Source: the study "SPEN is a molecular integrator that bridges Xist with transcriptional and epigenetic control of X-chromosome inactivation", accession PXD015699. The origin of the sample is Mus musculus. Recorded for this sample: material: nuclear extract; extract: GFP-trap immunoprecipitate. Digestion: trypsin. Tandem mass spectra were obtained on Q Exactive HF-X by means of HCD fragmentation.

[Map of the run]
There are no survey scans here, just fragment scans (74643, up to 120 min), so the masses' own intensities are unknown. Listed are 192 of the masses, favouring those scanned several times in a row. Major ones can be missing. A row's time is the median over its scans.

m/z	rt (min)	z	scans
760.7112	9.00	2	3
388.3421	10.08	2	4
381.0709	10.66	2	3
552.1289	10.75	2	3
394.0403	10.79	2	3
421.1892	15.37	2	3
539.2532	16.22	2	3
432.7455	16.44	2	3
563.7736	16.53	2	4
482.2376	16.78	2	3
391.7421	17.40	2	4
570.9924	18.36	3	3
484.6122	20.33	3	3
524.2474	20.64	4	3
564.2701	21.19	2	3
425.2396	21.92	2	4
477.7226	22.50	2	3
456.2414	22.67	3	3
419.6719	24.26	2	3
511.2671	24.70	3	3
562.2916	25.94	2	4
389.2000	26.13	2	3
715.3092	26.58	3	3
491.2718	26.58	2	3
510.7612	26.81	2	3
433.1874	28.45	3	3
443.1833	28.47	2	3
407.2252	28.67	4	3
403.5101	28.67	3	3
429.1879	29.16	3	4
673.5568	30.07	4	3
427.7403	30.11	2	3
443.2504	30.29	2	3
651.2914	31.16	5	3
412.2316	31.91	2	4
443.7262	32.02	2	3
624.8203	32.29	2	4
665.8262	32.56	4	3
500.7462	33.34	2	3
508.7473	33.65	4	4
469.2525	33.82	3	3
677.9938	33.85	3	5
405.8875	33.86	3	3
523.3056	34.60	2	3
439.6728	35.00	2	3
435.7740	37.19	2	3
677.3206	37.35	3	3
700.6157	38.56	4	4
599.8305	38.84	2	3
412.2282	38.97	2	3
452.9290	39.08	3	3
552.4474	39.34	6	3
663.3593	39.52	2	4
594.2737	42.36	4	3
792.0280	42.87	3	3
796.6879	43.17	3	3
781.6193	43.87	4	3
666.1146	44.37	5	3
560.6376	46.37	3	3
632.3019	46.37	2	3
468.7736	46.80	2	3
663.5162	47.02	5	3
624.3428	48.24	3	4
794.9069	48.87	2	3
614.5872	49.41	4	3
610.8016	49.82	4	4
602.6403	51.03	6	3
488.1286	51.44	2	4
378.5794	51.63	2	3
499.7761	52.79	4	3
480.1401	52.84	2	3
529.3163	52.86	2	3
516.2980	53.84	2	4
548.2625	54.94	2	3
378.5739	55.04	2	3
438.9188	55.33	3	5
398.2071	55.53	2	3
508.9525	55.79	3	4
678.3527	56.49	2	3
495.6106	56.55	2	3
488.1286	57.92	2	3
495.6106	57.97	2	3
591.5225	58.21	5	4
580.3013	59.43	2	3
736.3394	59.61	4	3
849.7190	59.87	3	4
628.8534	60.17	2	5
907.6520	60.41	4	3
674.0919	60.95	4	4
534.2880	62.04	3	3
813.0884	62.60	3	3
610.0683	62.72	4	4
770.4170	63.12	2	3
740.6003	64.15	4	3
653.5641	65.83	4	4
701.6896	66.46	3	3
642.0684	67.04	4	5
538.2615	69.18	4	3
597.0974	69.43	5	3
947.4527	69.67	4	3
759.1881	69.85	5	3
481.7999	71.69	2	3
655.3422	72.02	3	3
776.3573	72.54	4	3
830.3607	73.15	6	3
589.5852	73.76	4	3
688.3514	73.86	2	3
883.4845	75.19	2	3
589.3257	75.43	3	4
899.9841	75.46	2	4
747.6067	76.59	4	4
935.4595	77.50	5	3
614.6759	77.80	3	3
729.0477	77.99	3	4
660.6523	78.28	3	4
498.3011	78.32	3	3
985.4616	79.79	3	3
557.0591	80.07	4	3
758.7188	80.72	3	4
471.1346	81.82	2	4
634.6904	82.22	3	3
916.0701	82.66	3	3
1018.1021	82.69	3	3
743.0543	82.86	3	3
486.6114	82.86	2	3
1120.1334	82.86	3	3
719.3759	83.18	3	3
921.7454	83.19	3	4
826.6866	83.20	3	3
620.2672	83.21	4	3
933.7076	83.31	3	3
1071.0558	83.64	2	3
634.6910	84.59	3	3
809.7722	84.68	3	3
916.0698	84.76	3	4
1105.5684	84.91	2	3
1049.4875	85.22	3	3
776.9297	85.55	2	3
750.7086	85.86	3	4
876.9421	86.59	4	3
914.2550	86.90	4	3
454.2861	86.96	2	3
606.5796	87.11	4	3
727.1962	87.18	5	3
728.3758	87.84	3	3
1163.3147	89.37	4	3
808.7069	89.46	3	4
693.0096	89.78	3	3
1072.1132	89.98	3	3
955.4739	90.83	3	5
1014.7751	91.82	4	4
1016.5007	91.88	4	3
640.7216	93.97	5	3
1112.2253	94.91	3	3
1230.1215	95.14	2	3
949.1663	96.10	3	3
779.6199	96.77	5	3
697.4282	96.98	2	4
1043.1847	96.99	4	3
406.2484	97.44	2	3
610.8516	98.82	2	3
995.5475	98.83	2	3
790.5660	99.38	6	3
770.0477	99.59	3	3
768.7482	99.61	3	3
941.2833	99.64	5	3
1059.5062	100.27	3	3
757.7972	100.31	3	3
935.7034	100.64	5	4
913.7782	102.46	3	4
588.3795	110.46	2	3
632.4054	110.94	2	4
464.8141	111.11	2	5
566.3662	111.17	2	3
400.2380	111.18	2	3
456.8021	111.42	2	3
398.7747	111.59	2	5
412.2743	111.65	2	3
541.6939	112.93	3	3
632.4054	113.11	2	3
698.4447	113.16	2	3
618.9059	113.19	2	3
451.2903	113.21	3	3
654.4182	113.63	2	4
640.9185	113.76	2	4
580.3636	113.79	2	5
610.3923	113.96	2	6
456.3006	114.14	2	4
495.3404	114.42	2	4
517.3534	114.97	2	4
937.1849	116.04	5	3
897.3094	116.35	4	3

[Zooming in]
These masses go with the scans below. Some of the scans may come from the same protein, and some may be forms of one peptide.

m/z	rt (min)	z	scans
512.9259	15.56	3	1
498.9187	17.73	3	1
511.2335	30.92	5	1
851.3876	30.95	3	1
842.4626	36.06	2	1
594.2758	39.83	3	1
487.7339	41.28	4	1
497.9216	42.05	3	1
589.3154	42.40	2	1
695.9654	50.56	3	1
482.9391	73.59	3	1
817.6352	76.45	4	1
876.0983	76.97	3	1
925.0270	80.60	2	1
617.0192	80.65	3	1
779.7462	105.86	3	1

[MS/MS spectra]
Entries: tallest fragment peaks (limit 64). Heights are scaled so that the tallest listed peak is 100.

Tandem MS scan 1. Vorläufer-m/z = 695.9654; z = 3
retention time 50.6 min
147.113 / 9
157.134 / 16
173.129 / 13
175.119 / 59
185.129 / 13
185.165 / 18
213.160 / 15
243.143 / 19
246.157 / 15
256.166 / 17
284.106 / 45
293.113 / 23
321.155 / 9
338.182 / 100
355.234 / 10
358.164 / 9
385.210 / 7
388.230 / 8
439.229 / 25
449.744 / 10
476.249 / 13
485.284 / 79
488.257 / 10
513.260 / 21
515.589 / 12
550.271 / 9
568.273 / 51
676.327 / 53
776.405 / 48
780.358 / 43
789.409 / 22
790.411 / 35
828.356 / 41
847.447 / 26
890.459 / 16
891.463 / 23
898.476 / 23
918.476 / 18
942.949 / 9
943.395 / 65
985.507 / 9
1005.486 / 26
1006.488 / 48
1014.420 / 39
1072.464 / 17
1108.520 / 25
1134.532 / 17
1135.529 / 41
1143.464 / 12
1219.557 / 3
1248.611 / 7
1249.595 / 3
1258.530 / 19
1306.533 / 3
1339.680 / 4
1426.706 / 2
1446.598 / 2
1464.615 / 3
Best candidate: KVMEYEYEADMEETYR [high, 99%]
Matched peaks: y1 at 175.119 | y2 at 338.182 | y3 at 439.229 | y4 at 568.273 | y6 at 828.356 | y8 at 1014.420 | y9 at 1143.464 | y10 at 1306.533 | b4 at 488.257 | b6 at 780.358 | b8 at 1072.464 | b10 at 1258.530 | y2-NH3 at 321.155
Probable co-eluting peptide: AALEDTLAETEAR, 2+, precursor 695.35. Ions: y2 at 246.157 | b3 at 256.166 | b4 at 385.210 | y4 at 476.249 | y6 at 676.327 | y7 at 789.409 | y8 at 890.459 | y9 at 1005.486 | y10 at 1134.532

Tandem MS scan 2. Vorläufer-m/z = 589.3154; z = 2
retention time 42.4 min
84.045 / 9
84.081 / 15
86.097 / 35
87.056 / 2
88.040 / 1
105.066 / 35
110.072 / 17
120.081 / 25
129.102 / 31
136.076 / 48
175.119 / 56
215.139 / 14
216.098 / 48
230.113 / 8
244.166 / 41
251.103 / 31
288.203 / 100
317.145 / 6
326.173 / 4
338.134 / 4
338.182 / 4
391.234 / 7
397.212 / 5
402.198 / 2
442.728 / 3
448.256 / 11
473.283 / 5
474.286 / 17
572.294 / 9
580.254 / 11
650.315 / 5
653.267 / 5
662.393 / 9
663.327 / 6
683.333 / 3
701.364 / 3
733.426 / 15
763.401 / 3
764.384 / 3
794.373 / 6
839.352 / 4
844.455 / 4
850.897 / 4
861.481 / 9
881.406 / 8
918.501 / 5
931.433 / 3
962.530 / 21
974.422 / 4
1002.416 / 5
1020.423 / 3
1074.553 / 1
Best candidate: SQTQATIGFPK [high, 99%]
Matched peaks: y2 at 244.166 | y3 at 391.234 | y4 at 448.256 | y6 at 662.393 | y7 at 733.426 | y8 at 861.481 | y9 at 962.530 | b2 at 216.098 | b3 at 317.145 | y1-H2O at 129.102 | y8-NH3 at 844.455 | internal TQAT at 402.198 | imm Q-NH3 at 84.045 | imm K-NH3 at 84.081 | imm L/I at 86.097 | imm F at 120.081

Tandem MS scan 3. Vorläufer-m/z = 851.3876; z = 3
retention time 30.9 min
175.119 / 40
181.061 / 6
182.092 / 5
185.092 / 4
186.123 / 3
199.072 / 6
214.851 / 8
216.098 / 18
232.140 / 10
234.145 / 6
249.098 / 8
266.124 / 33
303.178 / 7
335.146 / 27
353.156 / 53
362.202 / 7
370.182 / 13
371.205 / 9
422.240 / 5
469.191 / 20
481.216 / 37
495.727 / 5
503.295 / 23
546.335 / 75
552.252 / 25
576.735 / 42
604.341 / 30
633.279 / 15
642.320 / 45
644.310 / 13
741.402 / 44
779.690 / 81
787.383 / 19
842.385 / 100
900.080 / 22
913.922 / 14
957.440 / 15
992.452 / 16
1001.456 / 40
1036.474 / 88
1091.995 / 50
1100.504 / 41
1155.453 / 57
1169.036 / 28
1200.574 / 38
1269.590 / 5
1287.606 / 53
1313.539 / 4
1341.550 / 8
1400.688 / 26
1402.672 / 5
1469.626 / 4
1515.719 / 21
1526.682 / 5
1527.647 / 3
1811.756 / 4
Best candidate: SQHQASSSSHDLSGSWEHTSLQR [high, 99%]
Matched peaks: y1 at 175.119 | y2 at 303.178 | y4 at 503.295 | y5 at 604.341 | y6 at 741.402 | y6^2+ at 371.205 | y10 at 1200.574 | y11 at 1287.606 | y11^2+ at 644.310 | y12 at 1400.688 | y13 at 1515.719 | y16^2+ at 913.922 | y17^2+ at 957.440 | y19^2+ at 1036.474 | y20^2+ at 1100.504 | y21^2+ at 1169.036 | y21^3+ at 779.690 | b2 at 216.098 | b3 at 353.156 | b4 at 481.216 | b5 at 552.252 | b11^2+ at 576.735 | b12^2+ at 633.279 | b17 at 1811.756 | y6-H2O^2+ at 362.202 | y11-H2O at 1269.590 | y18-NH3^2+ at 992.452 | y20-NH3^2+ at 1091.995 | b2-NH3 at 199.072 | b3-H2O at 335.146 | internal QH at 266.124

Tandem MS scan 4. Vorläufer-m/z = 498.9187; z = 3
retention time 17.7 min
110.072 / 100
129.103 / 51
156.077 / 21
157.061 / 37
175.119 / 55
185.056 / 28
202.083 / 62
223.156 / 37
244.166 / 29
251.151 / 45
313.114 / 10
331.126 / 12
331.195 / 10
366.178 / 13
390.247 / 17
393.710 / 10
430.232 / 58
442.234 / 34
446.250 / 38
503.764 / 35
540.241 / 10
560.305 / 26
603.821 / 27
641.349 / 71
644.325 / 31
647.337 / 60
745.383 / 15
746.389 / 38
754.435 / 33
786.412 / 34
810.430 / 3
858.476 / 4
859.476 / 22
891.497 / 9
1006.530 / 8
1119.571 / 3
Best candidate: SNSSIDHLGGHSKR [high, 99%]
Matched peaks: y1 at 175.119 | y3 at 390.247 | y6 at 641.349 | y7 at 754.435 | y8 at 891.497 | y8^2+ at 446.250 | y9^2+ at 503.764 | y10^2+ at 560.305 | y11^2+ at 603.821 | y12^2+ at 647.337 | b2 at 202.083 | b2-NH3 at 185.056 | internal HL-CO at 223.156 | internal HL at 251.151 | internal IDH at 366.178 | imm H at 110.072

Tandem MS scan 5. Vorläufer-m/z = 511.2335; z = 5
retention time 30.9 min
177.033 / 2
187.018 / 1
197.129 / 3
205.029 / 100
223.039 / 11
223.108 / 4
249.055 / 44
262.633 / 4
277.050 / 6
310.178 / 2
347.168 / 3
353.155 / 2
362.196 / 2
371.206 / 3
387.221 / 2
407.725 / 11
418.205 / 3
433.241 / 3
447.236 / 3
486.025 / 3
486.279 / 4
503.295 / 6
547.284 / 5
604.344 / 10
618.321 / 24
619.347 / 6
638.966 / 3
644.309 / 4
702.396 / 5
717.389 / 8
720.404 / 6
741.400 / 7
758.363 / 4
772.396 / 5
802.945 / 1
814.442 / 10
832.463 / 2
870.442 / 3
Same neutral mass as scan 3, at another charge and at about the same time. Shared peaks include that scan's b3, y4, y5, y6, y6^2+ and y11^2+.
Best candidate: SQHQASSSSHDLSGSWEHTSLQR [fairly high, 90%]
Matched peaks: y4 at 503.295 | y5 at 604.344 | y6 at 741.400 | y6^2+ at 371.206 | y7 at 870.442 | y11^2+ at 644.309 | y13^2+ at 758.363 | b3 at 353.155 | y6-H2O^2+ at 362.196

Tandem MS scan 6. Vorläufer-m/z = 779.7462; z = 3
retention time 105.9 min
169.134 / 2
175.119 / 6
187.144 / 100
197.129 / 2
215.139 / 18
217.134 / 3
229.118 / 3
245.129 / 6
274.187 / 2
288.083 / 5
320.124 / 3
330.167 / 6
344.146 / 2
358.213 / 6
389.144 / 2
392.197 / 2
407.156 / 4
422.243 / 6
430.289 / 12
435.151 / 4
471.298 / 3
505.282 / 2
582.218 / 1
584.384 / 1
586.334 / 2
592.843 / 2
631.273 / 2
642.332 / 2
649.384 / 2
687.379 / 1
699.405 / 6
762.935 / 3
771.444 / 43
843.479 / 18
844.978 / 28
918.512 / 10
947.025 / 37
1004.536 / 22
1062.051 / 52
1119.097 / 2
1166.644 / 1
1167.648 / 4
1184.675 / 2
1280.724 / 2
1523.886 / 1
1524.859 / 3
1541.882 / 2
Best candidate: TLDDGFFPFIILDAINDRVR [high, 99%]
Matched peaks: y1 at 175.119 | y2 at 274.187 | y3 at 430.289 | y7 at 843.479 | y7^2+ at 422.243 | y10 at 1184.675 | y10^2+ at 592.843 | y11^2+ at 649.384 | y13 at 1541.882 | y13^2+ at 771.444 | y14^2+ at 844.978 | y15^2+ at 918.512 | y16^2+ at 947.025 | y17^2+ at 1004.536 | y18^2+ at 1062.051 | b2 at 215.139 | b3 at 330.167 | y5-NH3 at 642.332 | y10-NH3 at 1167.648 | y11-NH3 at 1280.724 | y13-NH3 at 1524.859 | y13-NH3^2+ at 762.935 | b2-H2O at 197.129 | b6-H2O at 631.273 | a2 at 187.144 | internal FP-CO at 217.134 | internal LD at 229.118 | internal FP at 245.129 | internal DDG at 288.083 | internal DGF at 320.124 | internal LDD at 344.146 | internal PFI at 358.213 | internal FFP at 392.197 | internal DDGF at 435.151 | internal PFII at 471.298 | internal FPFI at 505.282 | internal PFIIL at 584.384 | internal PFIILD at 699.405

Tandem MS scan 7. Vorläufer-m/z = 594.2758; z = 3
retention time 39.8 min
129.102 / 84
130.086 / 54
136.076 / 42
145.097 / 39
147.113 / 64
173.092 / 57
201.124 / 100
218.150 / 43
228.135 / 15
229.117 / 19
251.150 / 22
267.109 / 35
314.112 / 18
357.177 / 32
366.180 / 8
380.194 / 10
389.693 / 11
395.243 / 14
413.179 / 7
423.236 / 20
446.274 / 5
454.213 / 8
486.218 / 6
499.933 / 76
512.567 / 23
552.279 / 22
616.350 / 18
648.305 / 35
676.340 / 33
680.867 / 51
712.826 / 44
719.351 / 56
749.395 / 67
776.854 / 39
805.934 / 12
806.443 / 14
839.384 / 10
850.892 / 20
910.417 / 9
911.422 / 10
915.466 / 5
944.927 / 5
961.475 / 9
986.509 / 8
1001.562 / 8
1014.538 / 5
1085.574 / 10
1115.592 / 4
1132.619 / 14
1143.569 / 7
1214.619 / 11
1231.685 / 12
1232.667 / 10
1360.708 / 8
Best candidate: DLQEMKEEGRQMMR [fairly high, 90%]
Matched peaks: y6^2+ at 389.693 | y7^2+ at 454.213 | y10^2+ at 648.305 | y11^2+ at 712.826 | y12^2+ at 776.854 | b2 at 229.117 | b3 at 357.177 | b4 at 486.218 | a2 at 201.124
Probable co-eluting peptide: TAIHEVMEQGRVTIAK, 3+, precursor 594.99. Ions: y1 at 147.113 | b2 at 173.092 | y2 at 218.150 | b4 at 423.236 | b5 at 552.279 | b8 at 911.422 | y10 at 1132.619 | y11 at 1231.685

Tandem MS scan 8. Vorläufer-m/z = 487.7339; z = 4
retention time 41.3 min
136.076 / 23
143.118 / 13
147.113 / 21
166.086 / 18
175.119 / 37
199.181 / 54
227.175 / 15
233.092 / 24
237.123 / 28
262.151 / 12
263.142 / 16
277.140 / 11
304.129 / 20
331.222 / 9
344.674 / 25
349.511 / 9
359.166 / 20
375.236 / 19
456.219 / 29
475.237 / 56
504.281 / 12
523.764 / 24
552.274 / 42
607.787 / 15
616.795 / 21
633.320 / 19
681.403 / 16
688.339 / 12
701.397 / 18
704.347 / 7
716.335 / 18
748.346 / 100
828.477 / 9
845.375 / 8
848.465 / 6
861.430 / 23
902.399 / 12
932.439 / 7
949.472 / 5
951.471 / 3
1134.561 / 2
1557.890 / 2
Best candidate: SDRPPYEGPPMFGGERR [high, 99%]
Matched peaks: y1 at 175.119 | y2 at 331.222 | y8 at 949.472 | y8^2+ at 475.237 | y9^2+ at 523.764 | y9^3+ at 349.511 | y10^2+ at 552.274 | y11^2+ at 616.795 | b3 at 359.166 | b4 at 456.219 | b5^2+ at 277.140 | b6 at 716.335 | b7 at 845.375 | b8 at 902.399 | y6-NH3 at 704.347 | y8-NH3 at 932.439 | y11-H2O^2+ at 607.787 | a6 at 688.339 | imm Y at 136.076

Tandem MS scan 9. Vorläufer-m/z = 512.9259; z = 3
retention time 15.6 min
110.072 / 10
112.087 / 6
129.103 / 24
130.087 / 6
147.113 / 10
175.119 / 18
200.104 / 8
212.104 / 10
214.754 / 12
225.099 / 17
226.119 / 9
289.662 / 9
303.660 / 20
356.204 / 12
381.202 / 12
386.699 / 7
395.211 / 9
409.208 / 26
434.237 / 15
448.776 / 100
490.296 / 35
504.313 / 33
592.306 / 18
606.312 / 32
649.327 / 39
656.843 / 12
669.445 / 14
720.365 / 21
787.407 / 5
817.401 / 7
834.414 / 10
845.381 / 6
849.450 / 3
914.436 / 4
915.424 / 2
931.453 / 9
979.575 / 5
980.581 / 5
Best candidate: GEEKYLPELMAEK [fairly high, 90%]
Matched peaks: y1 at 147.113 | b6 at 720.365 | b7 at 817.401 | b7^2+ at 409.208 | y1-H2O at 129.103 | y1-NH3 at 130.087

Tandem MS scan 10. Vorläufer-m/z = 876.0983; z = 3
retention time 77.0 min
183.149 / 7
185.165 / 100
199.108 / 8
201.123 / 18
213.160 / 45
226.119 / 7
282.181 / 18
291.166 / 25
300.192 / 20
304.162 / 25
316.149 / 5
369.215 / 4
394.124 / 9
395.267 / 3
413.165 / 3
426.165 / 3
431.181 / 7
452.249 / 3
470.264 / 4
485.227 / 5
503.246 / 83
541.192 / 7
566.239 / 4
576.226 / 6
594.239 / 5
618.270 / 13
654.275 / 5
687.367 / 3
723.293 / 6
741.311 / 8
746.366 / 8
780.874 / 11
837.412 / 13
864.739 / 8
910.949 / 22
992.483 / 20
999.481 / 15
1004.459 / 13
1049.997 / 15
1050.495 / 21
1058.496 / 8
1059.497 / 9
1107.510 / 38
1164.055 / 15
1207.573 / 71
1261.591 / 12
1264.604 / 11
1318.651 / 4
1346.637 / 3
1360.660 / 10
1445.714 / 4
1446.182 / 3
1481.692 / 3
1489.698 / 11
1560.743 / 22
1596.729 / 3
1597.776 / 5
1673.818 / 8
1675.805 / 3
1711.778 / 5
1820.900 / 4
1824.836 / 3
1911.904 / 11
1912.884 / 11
Best candidate: VLSLDDYFIAEVEKEEKDPDSGK [high, 99%]
Matched peaks: y3 at 291.166 | y5 at 503.246 | y6 at 618.270 | y7 at 746.366 | y9 at 1004.459 | y11 at 1261.591 | y12 at 1360.660 | y13 at 1489.698 | y14 at 1560.743 | y14^2+ at 780.874 | y15 at 1673.818 | y15^2+ at 837.412 | y16 at 1820.900 | y16^2+ at 910.949 | y17^2+ at 992.483 | y18^2+ at 1049.997 | y19^2+ at 1107.510 | y20^2+ at 1164.055 | y21^2+ at 1207.573 | b2 at 213.160 | b3 at 300.192 | b3-H2O at 282.181 | b4-H2O at 395.267 | a2 at 185.165 | internal LS at 201.123 | internal SLD at 316.149 | internal DDY at 394.124 | internal DYF at 426.165 | internal SLDD at 431.181 | internal DDYF at 541.192 | y18^2+ 13C at 1050.495

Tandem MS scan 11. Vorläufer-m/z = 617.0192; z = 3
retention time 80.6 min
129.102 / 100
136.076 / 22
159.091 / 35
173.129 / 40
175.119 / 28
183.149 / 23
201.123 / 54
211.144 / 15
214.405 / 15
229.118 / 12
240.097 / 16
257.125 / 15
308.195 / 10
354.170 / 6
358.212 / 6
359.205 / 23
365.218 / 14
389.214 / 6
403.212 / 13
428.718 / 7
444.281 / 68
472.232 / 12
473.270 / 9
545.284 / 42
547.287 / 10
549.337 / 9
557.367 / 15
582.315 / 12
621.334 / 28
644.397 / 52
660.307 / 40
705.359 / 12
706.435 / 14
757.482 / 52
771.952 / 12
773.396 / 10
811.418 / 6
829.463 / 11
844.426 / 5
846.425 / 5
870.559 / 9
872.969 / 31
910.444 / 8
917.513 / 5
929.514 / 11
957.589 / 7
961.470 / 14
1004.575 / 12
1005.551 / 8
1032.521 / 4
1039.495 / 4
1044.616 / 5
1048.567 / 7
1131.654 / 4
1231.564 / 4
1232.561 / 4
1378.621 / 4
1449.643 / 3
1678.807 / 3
Best candidate: QQPPLGPSSSLLSLPSLK [high, 99%]
Matched peaks: y4 at 444.281 | y5 at 557.367 | y6 at 644.397 | y7 at 757.482 | y8 at 870.559 | y9 at 957.589 | y10 at 1044.616 | y11 at 1131.654 | b2 at 257.125 | b6 at 621.334 | y1-H2O at 129.102 | b2-NH3 at 240.097 | b5-NH3 at 547.287 | b10-H2O at 961.470 | internal PPL at 308.195 | internal PPLG at 365.218

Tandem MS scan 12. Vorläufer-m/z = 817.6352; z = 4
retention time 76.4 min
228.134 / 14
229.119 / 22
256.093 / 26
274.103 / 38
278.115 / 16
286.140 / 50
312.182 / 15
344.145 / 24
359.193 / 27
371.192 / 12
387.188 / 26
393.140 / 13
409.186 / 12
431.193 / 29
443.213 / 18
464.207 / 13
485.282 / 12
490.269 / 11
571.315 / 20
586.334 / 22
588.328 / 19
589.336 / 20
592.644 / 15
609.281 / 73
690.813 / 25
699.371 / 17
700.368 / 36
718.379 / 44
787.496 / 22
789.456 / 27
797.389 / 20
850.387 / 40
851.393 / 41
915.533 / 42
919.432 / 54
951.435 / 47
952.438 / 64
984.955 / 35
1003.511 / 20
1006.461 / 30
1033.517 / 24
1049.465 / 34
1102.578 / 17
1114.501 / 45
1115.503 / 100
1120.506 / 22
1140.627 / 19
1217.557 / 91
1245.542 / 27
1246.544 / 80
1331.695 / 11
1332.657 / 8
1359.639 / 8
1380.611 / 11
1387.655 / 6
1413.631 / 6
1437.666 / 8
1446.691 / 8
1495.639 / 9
Best candidate: SLLQDAAIEEVEMEDFDANIEDQKEEKK isolated at M+1 [fairly high, 90%]
Matched peaks: y6 at 789.456 | y8 at 1033.517 | y11 at 1331.695 | y12 at 1446.691 | y13^2+ at 797.389 | y15^2+ at 919.432 | y16^2+ at 984.955 | y17^2+ at 1049.465 | b7 at 699.371 | b7 13C at 700.368

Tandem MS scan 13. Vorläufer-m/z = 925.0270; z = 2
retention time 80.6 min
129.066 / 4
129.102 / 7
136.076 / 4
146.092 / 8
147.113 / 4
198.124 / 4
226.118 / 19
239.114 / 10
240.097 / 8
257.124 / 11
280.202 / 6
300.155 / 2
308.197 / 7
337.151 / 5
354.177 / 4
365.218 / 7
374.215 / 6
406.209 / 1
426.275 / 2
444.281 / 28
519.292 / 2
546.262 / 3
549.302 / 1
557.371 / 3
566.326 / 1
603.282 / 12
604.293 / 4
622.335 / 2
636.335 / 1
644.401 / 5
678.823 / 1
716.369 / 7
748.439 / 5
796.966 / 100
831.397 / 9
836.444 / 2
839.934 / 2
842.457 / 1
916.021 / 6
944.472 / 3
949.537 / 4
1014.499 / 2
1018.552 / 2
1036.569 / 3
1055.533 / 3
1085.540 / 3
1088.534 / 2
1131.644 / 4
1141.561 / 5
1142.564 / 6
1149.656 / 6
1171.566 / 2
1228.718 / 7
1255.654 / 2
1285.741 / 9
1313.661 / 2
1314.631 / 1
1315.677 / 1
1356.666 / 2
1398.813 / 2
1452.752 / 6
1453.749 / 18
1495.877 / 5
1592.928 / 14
Same neutral mass as scan 11, at another charge and at about the same time. The peaks in common include that scan's b2, y4, y5, y6 and y11.
Best candidate: QQPPLGPSSSLLSLPSLK [high, 99%]
Matched peaks: y1 at 147.113 | y4 at 444.281 | y5 at 557.371 | y6 at 644.401 | y11 at 1131.644 | y11^2+ at 566.326 | y12 at 1228.718 | y13 at 1285.741 | y14 at 1398.813 | y15 at 1495.877 | y15^2+ at 748.439 | y16 at 1592.928 | y16^2+ at 796.966 | b2 at 257.124 | b3 at 354.177 | y1-H2O at 129.102 | y4-H2O at 426.275 | b2-H2O at 239.114 | b2-NH3 at 240.097 | b3-NH3 at 337.151 | prec-H2O^2+ at 916.021 | internal QP-CO at 198.124 | internal QP at 226.118 | internal PPL at 308.197 | internal PPLG at 365.218 | internal PPLGPS at 549.302
Probable co-eluting peptide: ADLMDRLQAALDNEAGGRPAM[Oxidation]EPGNGSLDLGGDAAGR, 4+, precursor 925.19. Ions: b3 at 300.155 | y4 at 374.215 | y6 at 546.262 | y7 at 603.282 | y8 at 716.369 | y9 at 831.397 | b9 at 1014.499 | b10 at 1085.540 | y12 at 1088.534

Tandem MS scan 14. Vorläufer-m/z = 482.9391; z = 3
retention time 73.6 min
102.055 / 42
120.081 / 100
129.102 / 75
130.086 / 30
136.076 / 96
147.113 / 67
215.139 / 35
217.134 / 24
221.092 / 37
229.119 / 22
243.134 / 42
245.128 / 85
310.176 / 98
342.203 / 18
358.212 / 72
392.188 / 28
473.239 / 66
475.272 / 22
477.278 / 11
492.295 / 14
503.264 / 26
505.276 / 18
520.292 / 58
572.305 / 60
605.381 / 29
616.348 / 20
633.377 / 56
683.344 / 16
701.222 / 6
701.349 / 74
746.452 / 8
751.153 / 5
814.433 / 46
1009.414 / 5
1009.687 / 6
Best candidate: KFPFILEVYYK [high, 99%]
Matched peaks: y1 at 147.113 | y2 at 310.176 | y3 at 473.239 | y4 at 572.305 | y5 at 701.349 | y6 at 814.433 | b4 at 520.292 | b5 at 633.377 | b6 at 746.452 | y1-H2O at 129.102 | y1-NH3 at 130.086 | y5-H2O at 683.344 | b4-NH3 at 503.264 | b5-NH3 at 616.348 | a4 at 492.295 | a5 at 605.381 | internal LE-CO at 215.139 | internal FP-CO at 217.134 | internal EV at 229.119 | internal LE at 243.134 | internal FP at 245.128 | internal LEV at 342.203 | internal PFI at 358.212 | imm E at 102.055 | imm F at 120.081 | imm Y at 136.076

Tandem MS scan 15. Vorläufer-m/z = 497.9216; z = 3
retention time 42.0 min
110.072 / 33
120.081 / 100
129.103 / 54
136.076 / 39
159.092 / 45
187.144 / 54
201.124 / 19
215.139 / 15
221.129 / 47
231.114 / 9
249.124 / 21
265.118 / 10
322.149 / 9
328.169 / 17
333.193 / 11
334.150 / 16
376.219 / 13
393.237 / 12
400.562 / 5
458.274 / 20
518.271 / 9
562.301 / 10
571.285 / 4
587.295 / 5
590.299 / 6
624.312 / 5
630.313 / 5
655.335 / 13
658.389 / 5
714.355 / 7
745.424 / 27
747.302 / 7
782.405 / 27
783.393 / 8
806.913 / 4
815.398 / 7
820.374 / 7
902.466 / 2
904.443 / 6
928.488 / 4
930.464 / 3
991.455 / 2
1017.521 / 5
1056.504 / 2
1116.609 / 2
Best candidate: VRHFDQFWSAAK [fairly high, 90%]
Matched peaks: y4 at 376.219 | y5 at 562.301 | b3 at 393.237 | b5 at 655.335 | b5^2+ at 328.169 | b6 at 783.393 | b7 at 930.464 | y1-H2O at 129.103 | y2-NH3 at 201.124 | a7 at 902.466 | imm H at 110.072 | imm F at 120.081 | imm W at 159.092

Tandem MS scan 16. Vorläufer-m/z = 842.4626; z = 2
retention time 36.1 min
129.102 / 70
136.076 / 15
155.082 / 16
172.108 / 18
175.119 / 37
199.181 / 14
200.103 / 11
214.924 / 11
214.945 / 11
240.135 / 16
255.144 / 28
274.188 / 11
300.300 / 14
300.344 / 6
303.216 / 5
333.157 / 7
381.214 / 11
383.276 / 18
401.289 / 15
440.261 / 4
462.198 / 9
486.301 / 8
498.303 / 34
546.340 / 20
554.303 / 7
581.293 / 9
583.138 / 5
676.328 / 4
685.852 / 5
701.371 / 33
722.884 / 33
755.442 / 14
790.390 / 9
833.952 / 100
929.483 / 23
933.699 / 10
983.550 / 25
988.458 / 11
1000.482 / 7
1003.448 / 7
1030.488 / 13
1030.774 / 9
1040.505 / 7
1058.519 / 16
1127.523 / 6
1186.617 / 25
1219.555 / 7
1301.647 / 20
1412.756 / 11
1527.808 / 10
Best candidate: LIRDKEVEFGGPAPR [high, 99%]
Matched peaks: y1 at 175.119 | y4 at 440.261 | y6 at 554.303 | y7 at 701.371 | y9 at 929.483 | y10 at 1058.519 | y11 at 1186.617 | y12 at 1301.647 | b3 at 383.276 | b4 at 498.303 | b6 at 755.442 | b8 at 983.550 | b13 at 1412.756 | y2-NH3 at 255.144 | y10-H2O at 1040.505 | a2 at 199.181 | prec-NH3^2+ at 833.952 | internal GP at 155.082

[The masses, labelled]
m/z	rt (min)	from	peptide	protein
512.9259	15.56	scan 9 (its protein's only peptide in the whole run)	GEEKYLPELMAEK	Khdrbs2 (rests on one peptide)
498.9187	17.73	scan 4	SNSSIDHLGGHSKR	Shroom2
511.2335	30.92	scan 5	SQHQASSSSHDLSGSWEHTSLQR	Shroom2
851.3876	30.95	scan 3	SQHQASSSSHDLSGSWEHTSLQR	Shroom2
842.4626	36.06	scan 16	LIRDKEVEFGGPAPR	Ylpm1
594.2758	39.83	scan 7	DLQEMKEEGRQMMR	Slc2a1
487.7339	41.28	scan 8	SDRPPYEGPPMFGGERR	Ylpm1
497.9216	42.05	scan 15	VRHFDQFWSAAK	Ylpm1
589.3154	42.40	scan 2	SQTQATIGFPK	Cdc6
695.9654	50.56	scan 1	KVMEYEYEADMEETYR	Ylpm1
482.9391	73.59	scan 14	KFPFILEVYYK	Cebpzos
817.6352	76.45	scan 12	SLLQDAAIEEVEMEDFDANIEDQKEEKK isolated at M+1	Ylpm1
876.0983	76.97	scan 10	VLSLDDYFIAEVEKEEKDPDSGK	Ylpm1
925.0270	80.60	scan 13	QQPPLGPSSSLLSLPSLK	Tbc1d10b
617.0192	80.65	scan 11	QQPPLGPSSSLLSLPSLK	Tbc1d10b
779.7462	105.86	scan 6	TLDDGFFPFIILDAINDRVR	Ylpm1

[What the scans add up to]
- Scans 1, 6, 8, 10, 12, 15 and 16: 7 peptides of YLP motif-containing protein 1 (Ylpm1, D3YWX2). These scans cover residues 1763-1779, 1846-1883, 1888-1903, 1913-1942 and 1994-2021 of its 2139 residues.
- Scans 3, 4 and 5: 2 peptides of Protein Shroom2 (Shroom2, A2ALU4). These scans cover residues 145-167 and 198-211 of its 1481 residues.